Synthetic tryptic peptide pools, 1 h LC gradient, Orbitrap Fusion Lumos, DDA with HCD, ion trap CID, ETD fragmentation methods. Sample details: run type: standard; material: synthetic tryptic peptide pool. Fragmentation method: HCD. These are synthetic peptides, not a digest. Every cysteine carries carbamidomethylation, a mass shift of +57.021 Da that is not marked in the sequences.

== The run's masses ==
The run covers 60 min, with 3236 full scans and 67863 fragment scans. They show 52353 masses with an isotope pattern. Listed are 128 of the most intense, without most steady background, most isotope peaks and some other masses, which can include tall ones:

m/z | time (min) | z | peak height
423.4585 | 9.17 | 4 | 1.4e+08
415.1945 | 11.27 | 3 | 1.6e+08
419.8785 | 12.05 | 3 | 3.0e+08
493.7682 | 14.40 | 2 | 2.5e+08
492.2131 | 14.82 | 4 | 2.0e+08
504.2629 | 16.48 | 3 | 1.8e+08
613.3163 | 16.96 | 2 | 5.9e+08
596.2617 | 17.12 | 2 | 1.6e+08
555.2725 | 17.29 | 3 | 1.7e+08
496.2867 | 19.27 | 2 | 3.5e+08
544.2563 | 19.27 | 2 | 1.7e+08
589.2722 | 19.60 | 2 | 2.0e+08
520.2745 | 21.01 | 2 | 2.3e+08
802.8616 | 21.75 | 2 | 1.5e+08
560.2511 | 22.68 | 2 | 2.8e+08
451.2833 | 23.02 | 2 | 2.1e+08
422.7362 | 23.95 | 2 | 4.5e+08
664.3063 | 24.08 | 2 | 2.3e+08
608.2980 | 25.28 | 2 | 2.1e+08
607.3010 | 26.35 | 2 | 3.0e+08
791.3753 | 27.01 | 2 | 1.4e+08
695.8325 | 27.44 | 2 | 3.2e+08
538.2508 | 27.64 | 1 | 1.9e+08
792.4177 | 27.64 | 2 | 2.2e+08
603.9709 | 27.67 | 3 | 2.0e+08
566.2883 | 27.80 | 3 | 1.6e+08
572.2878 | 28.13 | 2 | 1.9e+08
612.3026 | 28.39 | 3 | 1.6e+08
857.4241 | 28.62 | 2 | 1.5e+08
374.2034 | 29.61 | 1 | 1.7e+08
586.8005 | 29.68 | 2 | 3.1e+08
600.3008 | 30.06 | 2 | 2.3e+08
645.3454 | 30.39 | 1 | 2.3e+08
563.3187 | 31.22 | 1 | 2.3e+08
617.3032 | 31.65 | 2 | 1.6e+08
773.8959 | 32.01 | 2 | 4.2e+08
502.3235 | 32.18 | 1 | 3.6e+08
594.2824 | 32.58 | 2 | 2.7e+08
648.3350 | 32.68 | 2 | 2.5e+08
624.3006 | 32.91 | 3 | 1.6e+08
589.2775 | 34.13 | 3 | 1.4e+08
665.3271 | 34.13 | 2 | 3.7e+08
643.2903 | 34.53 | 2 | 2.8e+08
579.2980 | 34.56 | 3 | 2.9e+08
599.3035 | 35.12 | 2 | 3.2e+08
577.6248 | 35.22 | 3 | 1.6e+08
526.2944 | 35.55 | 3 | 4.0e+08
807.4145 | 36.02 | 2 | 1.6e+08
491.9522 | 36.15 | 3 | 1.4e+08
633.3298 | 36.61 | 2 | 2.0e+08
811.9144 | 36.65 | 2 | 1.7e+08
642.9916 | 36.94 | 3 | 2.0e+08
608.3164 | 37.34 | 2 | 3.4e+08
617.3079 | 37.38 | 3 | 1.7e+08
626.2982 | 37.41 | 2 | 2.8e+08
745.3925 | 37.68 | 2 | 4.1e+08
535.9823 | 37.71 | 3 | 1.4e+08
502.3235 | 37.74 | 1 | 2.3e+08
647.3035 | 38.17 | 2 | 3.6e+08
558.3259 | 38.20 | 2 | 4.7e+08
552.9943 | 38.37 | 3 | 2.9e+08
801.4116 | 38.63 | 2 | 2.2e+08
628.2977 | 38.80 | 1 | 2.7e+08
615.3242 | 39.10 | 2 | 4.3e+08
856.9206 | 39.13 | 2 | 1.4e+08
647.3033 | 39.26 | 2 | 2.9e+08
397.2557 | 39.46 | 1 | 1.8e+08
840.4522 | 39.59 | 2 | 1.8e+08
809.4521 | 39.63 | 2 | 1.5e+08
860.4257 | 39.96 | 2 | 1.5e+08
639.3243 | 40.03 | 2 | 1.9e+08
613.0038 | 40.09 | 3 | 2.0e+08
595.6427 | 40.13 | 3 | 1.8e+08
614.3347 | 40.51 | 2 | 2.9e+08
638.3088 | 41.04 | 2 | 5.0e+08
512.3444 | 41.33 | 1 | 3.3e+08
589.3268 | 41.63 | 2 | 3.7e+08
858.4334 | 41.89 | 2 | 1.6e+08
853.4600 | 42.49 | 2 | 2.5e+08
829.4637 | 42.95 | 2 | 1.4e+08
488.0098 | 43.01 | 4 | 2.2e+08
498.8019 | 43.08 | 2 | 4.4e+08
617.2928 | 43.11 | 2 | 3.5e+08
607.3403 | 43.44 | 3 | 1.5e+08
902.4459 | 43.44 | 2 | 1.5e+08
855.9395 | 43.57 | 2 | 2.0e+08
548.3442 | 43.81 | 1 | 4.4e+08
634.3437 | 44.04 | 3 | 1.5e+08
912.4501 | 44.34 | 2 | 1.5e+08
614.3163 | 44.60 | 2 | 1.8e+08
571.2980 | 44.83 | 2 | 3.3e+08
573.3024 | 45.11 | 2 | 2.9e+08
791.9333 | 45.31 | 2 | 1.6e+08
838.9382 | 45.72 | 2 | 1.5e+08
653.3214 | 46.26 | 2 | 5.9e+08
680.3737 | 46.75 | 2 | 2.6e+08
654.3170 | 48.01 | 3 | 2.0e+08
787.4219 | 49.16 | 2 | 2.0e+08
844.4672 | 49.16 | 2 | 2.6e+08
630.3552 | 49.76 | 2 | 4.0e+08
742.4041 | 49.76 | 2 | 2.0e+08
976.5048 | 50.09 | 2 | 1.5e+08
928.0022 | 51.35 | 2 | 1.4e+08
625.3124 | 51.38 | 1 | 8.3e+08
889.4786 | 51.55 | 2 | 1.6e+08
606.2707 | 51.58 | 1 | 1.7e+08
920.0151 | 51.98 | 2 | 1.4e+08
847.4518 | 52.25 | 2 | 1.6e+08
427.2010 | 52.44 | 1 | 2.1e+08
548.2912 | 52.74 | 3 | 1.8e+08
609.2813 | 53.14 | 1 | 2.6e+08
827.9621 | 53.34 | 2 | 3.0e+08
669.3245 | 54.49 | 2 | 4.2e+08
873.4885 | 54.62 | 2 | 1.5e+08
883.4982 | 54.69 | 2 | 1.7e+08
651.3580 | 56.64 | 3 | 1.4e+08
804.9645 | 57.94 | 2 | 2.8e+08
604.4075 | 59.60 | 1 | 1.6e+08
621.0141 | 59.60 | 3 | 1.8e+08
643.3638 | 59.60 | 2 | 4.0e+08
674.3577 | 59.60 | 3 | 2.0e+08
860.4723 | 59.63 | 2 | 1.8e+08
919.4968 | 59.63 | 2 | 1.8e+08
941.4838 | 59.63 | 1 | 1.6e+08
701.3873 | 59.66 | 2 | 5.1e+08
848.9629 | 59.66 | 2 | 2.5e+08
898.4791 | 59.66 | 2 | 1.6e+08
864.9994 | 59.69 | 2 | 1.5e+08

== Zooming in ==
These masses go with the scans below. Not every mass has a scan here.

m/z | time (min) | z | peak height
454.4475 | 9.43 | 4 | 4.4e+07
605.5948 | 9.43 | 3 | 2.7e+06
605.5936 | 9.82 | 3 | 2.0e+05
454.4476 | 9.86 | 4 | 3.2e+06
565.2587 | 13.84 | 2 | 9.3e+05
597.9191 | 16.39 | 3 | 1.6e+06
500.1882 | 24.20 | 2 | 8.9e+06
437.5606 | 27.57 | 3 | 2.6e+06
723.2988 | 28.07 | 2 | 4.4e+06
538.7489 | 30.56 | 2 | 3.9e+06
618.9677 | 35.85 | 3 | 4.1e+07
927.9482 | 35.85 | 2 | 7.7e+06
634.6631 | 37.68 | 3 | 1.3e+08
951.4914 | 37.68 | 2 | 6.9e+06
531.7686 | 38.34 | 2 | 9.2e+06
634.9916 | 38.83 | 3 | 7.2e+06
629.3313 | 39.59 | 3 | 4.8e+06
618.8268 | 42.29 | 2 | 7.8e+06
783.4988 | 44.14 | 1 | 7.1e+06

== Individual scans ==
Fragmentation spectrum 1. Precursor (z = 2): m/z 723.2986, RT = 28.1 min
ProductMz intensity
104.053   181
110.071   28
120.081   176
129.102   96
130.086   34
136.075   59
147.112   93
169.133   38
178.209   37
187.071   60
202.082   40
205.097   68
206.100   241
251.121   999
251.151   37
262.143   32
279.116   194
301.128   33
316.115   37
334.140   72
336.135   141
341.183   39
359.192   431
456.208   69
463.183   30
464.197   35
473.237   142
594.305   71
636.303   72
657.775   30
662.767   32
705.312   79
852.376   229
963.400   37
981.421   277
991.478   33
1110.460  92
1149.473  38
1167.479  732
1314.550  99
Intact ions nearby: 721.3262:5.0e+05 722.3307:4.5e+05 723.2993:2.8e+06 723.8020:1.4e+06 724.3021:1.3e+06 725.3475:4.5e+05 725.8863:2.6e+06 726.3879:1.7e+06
Sequence: MFGEEESYNPDK [99%]
Peak annotations: y1 147.112, y2 262.143, y3 359.192, y4 473.237, y5 636.303, y7 852.376, y8 981.421, y9 1110.460, y10 1167.479, y11 1314.550, y11 2+ 657.775, b2 279.116, b3 336.135, y1-H2O 129.102, y1-NH3 130.086, y3-H2O 341.183, y4-NH3 456.208, y6-H2O 705.312, y8-H2O 963.400, y10-H2O 1149.473, a2 251.121, internal-GE 187.071, internal-FG 205.097, internal-GEE 316.115, internal-FGE 334.140, internal-FGEE 463.183, immonium M 104.053, immonium F 120.081, immonium Y 136.075

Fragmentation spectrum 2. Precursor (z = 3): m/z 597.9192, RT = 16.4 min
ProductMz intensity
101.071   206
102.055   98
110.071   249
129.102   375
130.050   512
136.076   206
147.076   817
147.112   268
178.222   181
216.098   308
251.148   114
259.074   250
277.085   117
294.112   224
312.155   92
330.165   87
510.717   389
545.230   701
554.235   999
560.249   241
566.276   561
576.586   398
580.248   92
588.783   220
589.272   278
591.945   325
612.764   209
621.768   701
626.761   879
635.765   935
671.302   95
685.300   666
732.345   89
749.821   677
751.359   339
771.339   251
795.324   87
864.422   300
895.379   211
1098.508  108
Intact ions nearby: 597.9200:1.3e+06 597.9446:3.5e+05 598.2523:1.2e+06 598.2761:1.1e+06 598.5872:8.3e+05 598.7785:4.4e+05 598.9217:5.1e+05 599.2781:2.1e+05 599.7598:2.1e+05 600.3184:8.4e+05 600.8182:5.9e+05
Sequence: TNIHEHCQSYVEM[Oxidation]Q [99%]
Peak annotations: y1 147.076, y2 294.112, b2 216.098, b6 732.345, b8 2+ 510.717, b9 2+ 554.235, b10 2+ 635.765, b12 2+ 749.821, y1-NH3 130.050, y2-NH3 277.085, b3-NH3 312.155, b9-H2O 2+ 545.230, b10-H2O 2+ 626.761, precursor-CH4SO 3+ 576.586, internal-IH 251.148, immonium Q 101.071, immonium E 102.055, immonium H 110.071, immonium Y 136.076

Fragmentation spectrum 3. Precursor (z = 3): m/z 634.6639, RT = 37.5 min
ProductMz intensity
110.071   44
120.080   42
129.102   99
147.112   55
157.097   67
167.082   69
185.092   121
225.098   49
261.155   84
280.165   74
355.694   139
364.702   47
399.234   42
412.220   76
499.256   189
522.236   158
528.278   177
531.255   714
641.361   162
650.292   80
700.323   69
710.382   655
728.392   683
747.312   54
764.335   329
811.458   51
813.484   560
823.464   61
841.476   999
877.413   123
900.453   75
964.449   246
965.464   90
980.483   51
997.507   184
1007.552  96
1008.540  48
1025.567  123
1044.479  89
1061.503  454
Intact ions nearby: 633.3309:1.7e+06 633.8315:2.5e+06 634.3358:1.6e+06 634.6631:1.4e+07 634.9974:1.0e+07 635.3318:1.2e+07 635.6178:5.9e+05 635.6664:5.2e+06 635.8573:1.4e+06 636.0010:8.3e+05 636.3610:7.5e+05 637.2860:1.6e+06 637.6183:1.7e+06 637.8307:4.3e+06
Sequence: RELELSLPSLNQNM[Oxidation]NK [99%]
Peak annotations: y1 147.112, y2 261.155, y4 522.236, y5 650.292, y6 764.335, y7 877.413, y8 964.449, y9 1061.503, y9 2+ 531.255, b3 399.234, b4 528.278, b5 641.361, b6 728.392, b6 2+ 364.702, b7 841.476, b9 1025.567, y1-H2O 129.102, y6-NH3 747.312, y8-CH4SO 900.453, y9-CH4SO 997.507, y9-NH3 1044.479, y9-CH4SO 2+ 499.256, b6-H2O 710.382, b6-H2O 2+ 355.694, b7-H2O 823.464, b9-H2O 1007.552, b9-NH3 1008.540, a7 813.484, internal-PS-CO 157.097, internal-PS-H2O 167.082, internal-PS 185.092, internal-PSLN 412.220, y8 isotope 965.464

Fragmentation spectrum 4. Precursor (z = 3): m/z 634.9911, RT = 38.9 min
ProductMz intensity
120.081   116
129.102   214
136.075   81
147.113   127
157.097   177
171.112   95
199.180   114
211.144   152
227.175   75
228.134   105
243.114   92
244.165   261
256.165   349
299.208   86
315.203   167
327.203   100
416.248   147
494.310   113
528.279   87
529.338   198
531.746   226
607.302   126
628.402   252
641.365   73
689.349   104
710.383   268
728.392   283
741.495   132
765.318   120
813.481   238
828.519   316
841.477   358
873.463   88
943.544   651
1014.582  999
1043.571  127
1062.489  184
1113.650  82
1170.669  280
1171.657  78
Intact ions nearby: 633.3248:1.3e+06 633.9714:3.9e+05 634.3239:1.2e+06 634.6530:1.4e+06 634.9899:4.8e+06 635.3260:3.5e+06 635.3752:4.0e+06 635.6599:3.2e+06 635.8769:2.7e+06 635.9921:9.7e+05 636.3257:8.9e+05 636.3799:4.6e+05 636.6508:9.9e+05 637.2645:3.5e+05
Sequence: RELELSLPSLNQNM[Oxidation]N[Deamidated]K [35%]; RELELSLPSLN[Deamidated]QNM[Oxidation]NK [25%]; RELELSLPSLNQN[Deamidated]M[Oxidation]NK [20%]; RELELSLPSLNQ[Deamidated]NM[Oxidation]NK [5%]
The doubt is over which residue is modified.
Peak annotations (top candidate): y1 147.113, y6 765.318, y9 1062.489, y9 2+ 531.746, b4 528.279, b5 641.365, b6 728.392, b7 841.477, y1-H2O 129.102, b6-H2O 710.383, a7 813.481

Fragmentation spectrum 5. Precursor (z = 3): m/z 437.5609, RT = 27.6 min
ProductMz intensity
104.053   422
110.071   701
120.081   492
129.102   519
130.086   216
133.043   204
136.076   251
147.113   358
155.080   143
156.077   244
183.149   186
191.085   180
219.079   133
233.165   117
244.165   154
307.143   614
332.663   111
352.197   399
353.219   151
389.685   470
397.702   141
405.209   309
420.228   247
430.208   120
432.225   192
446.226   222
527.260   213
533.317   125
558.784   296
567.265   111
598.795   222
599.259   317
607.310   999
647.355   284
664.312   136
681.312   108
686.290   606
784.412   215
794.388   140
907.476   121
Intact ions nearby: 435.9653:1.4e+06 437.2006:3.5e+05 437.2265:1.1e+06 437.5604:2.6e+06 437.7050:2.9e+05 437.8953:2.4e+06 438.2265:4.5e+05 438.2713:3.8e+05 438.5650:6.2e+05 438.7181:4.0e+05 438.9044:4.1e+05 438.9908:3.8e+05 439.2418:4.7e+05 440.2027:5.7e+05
Sequence: PPGFQHNLLCK [99%]
Peak annotations: y1 147.113, y2 307.143, y3 420.228, y5 647.355, y6 784.412, y9 2+ 558.784, y10 2+ 607.310, y10 3+ 405.209, b5 527.260, b6 2+ 332.663, b7 2+ 389.685, b8 2+ 446.226, y1-H2O 129.102, y1-NH3 130.086, y10-NH3 2+ 598.795, internal-PG 155.080, internal-PGFQ 430.208, internal-PGFQH 567.265, internal-PGFQHN 681.312, immonium H 110.071, immonium F 120.081, immonium C(cam) 133.043

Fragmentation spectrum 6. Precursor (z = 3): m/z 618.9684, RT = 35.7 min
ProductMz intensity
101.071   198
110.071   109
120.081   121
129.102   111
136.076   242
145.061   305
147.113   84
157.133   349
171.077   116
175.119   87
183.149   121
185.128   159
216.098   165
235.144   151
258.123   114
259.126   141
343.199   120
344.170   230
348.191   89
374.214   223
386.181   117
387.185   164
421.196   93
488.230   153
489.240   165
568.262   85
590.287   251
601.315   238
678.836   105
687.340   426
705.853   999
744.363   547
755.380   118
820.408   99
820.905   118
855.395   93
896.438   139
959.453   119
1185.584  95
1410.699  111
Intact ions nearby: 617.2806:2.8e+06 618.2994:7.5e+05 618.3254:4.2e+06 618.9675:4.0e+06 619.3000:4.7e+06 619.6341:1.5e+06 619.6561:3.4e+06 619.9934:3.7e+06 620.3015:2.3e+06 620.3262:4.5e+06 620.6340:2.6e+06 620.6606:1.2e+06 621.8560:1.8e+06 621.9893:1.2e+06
Sequence: SGAPWHFLSQGPTDAQR [99%]
Peak annotations: y1 175.119, y3 374.214, y4 489.240, y5 590.287, y6 687.340, y6 2+ 344.170, y7 744.363, y9 959.453, y12 2+ 678.836, y14 2+ 820.408, b2 145.061, b3 216.098, b8 896.438, y8-NH3 855.395, internal-FLS 348.191, internal-PWH 421.196, internal-PWHF 568.262, immonium Q 101.071, immonium H 110.071, immonium F 120.081, y14 2+ isotope 820.905

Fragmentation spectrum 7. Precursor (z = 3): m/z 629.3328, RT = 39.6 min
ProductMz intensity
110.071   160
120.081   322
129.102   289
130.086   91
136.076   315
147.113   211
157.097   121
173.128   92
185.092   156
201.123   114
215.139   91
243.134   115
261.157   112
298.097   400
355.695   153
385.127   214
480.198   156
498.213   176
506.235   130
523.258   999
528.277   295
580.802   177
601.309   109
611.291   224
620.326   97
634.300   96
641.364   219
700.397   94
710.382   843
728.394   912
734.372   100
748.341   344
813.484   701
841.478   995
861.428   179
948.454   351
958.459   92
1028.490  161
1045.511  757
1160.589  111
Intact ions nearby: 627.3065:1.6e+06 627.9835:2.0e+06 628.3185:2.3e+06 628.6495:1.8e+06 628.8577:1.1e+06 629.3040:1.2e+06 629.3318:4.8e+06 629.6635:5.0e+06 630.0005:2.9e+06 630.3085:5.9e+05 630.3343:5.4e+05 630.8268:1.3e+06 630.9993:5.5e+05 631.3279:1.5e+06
Relative to scan 3, the neutral mass is about 15.99 Da lighter. The peaks in common include scan 3's b4, b5, b6, b7, y1 and y2. Shifted by that mass: scan 3's y4 to 506.235, y5 to 634.300, y6 to 748.341, y7 to 861.428, y8 to 948.454.
Sequence: RELELSLPSLNQNMNK [99%]
Peak annotations: y1 147.113, y2 261.157, y4 506.235, y5 634.300, y6 748.341, y7 861.428, y8 948.454, y9 1045.511, y9 2+ 523.258, b4 528.277, b5 641.364, b6 728.394, b7 841.478, y1-H2O 129.102, y1-NH3 130.086, y9-NH3 1028.490, b6-H2O 710.382, b6-H2O 2+ 355.695, a6 700.397, a7 813.484, internal-PS-CO 157.097, internal-LS-CO 173.128, internal-PS 185.092, internal-LS 201.123, internal-EL-CO 215.139, internal-EL 243.134

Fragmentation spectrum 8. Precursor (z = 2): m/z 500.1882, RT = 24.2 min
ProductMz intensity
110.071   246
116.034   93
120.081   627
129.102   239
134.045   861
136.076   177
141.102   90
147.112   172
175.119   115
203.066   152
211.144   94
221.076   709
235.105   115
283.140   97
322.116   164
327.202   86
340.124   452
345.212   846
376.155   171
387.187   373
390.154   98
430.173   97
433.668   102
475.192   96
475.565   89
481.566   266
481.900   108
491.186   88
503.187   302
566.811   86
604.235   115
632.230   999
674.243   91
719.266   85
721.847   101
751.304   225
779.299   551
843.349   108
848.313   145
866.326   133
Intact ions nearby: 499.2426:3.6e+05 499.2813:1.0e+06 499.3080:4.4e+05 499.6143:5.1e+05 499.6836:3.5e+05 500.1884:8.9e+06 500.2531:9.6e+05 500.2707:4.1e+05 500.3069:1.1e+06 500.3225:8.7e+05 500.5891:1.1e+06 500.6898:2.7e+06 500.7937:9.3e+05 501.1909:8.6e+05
Sequence: DSHYEFSD [99%]
Peak annotations: y1 134.045, y2 221.076, b2 203.066, b3 340.124, b4 503.187, b5 632.230, b6 779.299, b6 2+ 390.154, b7 866.326, b7 2+ 433.668, y1-H2O 116.034, b3-H2O 322.116, b7-H2O 848.313, a4 475.192, a5 604.235, a6 751.304, precursor-H2O 2+ 491.186, internal-FS 235.105, internal-HYE 430.173, immonium H 110.071, immonium F 120.081, immonium Y 136.076

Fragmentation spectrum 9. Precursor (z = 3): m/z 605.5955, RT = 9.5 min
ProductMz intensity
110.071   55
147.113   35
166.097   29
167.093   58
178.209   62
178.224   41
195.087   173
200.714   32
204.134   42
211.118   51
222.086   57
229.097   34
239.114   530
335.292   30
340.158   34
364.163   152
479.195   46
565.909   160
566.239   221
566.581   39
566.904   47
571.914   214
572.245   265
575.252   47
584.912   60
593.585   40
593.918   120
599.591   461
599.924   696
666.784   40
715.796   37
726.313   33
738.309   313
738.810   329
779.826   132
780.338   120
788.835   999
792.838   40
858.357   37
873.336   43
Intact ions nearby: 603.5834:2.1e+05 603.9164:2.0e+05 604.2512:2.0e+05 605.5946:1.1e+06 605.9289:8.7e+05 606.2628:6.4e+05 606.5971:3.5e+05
Sequence: THTGERPYPCHDCGK [99%]
Peak annotations: y1 147.113, y2 204.134, y3 364.163, y4 479.195, y7 873.336, y12 2+ 738.309, y13 2+ 788.835, y14 3+ 571.914, b2 239.114, b3 340.158, b12 2+ 726.313, y13-H2O 2+ 779.826, a2 211.118, precursor-H2O 3+ 599.591, precursor-NH3 3+ 599.924, immonium H 110.071, y14 3+ isotope 572.245, y12 2+ isotope 738.810, y13-H2O 2+ isotope 780.338

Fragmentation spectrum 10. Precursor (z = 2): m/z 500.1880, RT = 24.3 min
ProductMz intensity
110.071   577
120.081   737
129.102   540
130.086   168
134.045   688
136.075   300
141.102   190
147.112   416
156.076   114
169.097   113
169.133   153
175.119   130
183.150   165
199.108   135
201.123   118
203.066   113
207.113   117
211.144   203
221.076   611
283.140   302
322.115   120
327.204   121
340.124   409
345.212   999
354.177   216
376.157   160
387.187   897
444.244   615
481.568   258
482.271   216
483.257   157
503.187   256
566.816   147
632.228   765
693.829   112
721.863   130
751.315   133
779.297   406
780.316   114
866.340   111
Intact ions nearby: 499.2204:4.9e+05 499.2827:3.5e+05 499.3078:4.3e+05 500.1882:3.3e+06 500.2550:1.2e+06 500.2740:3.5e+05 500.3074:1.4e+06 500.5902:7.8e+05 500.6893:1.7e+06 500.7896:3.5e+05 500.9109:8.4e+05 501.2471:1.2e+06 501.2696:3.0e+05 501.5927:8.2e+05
The same precursor as scan 8 and at about the same time. The peaks in common include scan 8's b2, b3, b4, b5, b6, y1 and y2.
Sequence: DSHYEFSD [99%]
Peak annotations: y1 134.045, y2 221.076, b2 203.066, b3 340.124, b4 503.187, b5 632.228, b6 779.297, b3-H2O 322.115, immonium H 110.071, immonium F 120.081, immonium Y 136.075

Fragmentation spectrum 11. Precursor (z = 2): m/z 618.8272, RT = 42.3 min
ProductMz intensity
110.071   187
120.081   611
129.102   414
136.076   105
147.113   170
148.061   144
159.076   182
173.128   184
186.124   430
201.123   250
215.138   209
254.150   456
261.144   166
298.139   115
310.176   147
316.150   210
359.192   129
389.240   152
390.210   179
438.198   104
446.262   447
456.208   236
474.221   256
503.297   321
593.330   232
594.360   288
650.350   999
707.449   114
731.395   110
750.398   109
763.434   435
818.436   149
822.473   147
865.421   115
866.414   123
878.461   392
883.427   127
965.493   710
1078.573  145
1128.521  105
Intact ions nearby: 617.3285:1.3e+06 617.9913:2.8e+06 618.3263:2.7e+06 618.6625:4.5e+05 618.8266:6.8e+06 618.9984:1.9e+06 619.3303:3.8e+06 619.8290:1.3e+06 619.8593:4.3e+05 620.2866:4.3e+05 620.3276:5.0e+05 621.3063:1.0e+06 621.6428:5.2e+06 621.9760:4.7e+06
Sequence: ASLSDIGFGKLE [99%]
Peak annotations: y1 148.061, y2 261.144, y3 389.240, y4 446.262, y5 593.330, y6 650.350, y7 763.434, y8 878.461, y9 965.493, y10 1078.573, b2 159.076, b4 359.192, b5 474.221, b3-H2O 254.150, b5-H2O 456.208, internal-SL-CO 173.128, internal-GK 186.124, internal-SL 201.123, internal-LSD-H2O 298.139, internal-LSD 316.150, internal-GFGK 390.210, immonium F 120.081

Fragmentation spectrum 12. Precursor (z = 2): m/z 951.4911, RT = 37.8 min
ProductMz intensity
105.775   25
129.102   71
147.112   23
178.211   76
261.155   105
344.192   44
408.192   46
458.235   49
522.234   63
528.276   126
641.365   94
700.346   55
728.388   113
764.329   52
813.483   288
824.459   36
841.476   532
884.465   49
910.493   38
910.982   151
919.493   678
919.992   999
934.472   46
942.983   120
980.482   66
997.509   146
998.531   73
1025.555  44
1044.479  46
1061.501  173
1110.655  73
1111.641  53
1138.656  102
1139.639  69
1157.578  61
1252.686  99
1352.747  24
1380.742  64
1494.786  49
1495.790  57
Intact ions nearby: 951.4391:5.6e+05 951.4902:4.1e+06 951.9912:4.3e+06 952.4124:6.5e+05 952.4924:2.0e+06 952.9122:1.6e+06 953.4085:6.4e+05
Same neutral mass as scan 3, in a different charge state and at about the same time. Shared peaks include scan 3's b6, b7, b9, y1, y2, y4, y6 and y9.
Sequence: RELELSLPSLNQNM[Oxidation]NK [99%]
Peak annotations: y1 147.112, y2 261.155, y3 408.192, y4 522.234, y6 764.329, y9 1061.501, b4 528.276, b5 641.365, b6 728.388, b7 841.476, b9 1025.555, b11 1252.686, b12 1380.742, b13 1494.786, y1-H2O 129.102, y3-CH4SO 344.192, y4-CH4SO 458.235, y9-CH4SO 997.509, y9-NH3 1044.479, a7 813.483, a12 1352.747, precursor-CH4SO 2+ 919.493, precursor-NH3 2+ 942.983, precursor-CH4SO 2+ isotope 919.992, b13 isotope 1495.790

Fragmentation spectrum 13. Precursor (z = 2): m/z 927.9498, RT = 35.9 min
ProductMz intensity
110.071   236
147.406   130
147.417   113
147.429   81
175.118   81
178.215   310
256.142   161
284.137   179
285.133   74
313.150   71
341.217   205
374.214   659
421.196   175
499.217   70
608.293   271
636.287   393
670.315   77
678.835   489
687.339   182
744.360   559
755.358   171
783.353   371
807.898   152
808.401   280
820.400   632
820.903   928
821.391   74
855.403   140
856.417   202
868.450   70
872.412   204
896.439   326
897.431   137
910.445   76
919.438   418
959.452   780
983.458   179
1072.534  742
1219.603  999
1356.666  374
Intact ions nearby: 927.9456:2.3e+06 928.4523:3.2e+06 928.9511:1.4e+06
The same neutral mass as scan 6, at another charge and at about the same time. The peaks in common include scan 6's b8, y1, y3, y6, y7, y9, y12 2+ and y14 2+.
Sequence: SGAPWHFLSQGPTDAQR [99%]
Peak annotations: y1 175.118, y3 374.214, y6 687.339, y7 744.360, y8 872.412, y9 959.452, y10 1072.534, y11 1219.603, y12 1356.666, y12 2+ 678.835, y14 2+ 820.400, b4 313.150, b6 636.287, b7 783.353, b8 896.439, y6-NH3 670.315, a6 608.293, a7 755.358, a8 868.450, precursor-NH3 2+ 919.438, internal-PW-CO 256.142, internal-PW 284.137, internal-HF 285.133, internal-PWH 421.196, immonium H 110.071, y14 2+ isotope 820.903, b8 isotope 897.431

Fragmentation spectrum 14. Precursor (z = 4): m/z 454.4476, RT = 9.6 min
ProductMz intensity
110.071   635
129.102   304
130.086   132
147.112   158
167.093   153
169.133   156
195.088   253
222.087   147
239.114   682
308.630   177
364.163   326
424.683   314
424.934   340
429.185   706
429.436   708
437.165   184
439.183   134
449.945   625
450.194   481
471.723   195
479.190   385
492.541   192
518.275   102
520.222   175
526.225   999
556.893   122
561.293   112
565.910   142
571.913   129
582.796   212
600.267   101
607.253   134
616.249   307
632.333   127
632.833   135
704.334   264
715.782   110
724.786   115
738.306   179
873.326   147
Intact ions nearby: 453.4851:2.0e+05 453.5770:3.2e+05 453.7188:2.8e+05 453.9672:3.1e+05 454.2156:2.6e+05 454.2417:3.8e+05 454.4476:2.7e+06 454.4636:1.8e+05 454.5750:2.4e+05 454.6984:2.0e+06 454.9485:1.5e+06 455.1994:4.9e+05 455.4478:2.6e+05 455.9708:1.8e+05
Same neutral mass as scan 9, at another charge and at about the same time. The peaks in common include scan 9's b2, y1, y3, y4, y7, y12 2+ and y14 3+.
Sequence: THTGERPYPCHDCGK [99%]
Peak annotations: y1 147.112, y3 364.163, y4 479.190, y5 616.249, y5 2+ 308.630, y7 873.326, y7 2+ 437.165, y12 2+ 738.306, y12 3+ 492.541, y14 3+ 571.913, y14 4+ 429.185, b2 239.114, b5 526.225, b8 2+ 471.723, b10 2+ 600.267, b14 3+ 556.893, y1-H2O 129.102, y1-NH3 130.086, precursor-H2O 4+ 449.945, precursor-NH3 4+ 450.194, immonium H 110.071, y14 4+ isotope 429.436

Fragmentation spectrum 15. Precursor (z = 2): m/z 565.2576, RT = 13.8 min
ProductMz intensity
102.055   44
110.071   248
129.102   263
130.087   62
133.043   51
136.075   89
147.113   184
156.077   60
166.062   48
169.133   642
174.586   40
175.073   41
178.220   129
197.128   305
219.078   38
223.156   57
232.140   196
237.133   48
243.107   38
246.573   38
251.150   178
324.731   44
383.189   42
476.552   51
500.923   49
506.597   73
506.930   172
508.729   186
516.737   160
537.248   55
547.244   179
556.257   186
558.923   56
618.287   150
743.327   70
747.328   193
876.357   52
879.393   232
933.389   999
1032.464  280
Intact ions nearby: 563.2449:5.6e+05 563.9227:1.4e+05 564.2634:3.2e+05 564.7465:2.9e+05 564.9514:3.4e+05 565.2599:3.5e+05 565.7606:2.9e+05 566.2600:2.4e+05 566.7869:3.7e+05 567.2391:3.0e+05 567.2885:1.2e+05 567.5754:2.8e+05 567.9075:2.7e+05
Sequence: PVGEEAAEDGR [99%]
Peak annotations: y2 232.140, y5 547.244, y6 618.287, y7 747.328, y8 876.357, y9 933.389, y10 1032.464, y10 2+ 516.737, b2 197.128, b4 383.189, a2 169.133, precursor-H2O 2+ 556.257, immonium E 102.055

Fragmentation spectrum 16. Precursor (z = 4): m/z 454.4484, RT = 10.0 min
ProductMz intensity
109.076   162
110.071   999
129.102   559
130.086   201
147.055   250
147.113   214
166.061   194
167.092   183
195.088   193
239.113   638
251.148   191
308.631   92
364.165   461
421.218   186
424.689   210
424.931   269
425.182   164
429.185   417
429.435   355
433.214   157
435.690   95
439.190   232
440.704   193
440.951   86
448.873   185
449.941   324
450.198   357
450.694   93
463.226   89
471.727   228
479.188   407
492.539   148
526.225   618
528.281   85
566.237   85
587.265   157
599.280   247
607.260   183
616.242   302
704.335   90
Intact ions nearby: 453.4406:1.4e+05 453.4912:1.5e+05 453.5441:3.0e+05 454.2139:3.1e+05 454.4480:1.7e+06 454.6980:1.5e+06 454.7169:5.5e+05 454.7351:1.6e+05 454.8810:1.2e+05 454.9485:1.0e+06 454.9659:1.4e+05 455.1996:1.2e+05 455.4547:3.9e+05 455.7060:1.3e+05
The same neutral mass as scan 9, at another charge. Shared peaks include scan 9's b2, y1, y3 and y4.
Sequence: THTGERPYPCHDCGK [99%]
Peak annotations: y1 147.113, y3 364.165, y4 479.188, y5 616.242, y5 2+ 308.631, y12 3+ 492.539, y14 4+ 429.185, b2 239.113, b5 526.225, b8 2+ 471.727, y1-H2O 129.102, y1-NH3 130.086, b8-NH3 2+ 463.226, precursor-H2O 4+ 449.941, precursor-NH3 4+ 450.198, internal-HTGE 425.182, immonium H 110.071, y14 4+ isotope 429.435

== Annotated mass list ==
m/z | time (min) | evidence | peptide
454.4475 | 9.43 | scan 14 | THTGERPYPCHDCGK
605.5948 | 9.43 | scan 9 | THTGERPYPCHDCGK
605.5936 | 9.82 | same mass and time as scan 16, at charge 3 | THTGERPYPCHDCGK
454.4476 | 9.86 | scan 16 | THTGERPYPCHDCGK
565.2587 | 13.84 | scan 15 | PVGEEAAEDGR
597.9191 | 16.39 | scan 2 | TNIHEHCQSYVEM[Oxidation]Q
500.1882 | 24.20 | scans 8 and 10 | DSHYEFSD
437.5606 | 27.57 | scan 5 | PPGFQHNLLCK
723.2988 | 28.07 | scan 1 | MFGEEESYNPDK
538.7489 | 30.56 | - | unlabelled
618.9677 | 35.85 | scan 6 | SGAPWHFLSQGPTDAQR
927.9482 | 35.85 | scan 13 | SGAPWHFLSQGPTDAQR
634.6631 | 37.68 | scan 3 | RELELSLPSLNQNM[Oxidation]NK
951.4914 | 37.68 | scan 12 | RELELSLPSLNQNM[Oxidation]NK
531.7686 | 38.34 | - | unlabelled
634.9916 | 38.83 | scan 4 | RELELSLPSLNQNM[Oxidation]N[Deamidated]K (site uncertain)
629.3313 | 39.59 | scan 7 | RELELSLPSLNQNMNK
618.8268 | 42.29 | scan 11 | ASLSDIGFGKLE
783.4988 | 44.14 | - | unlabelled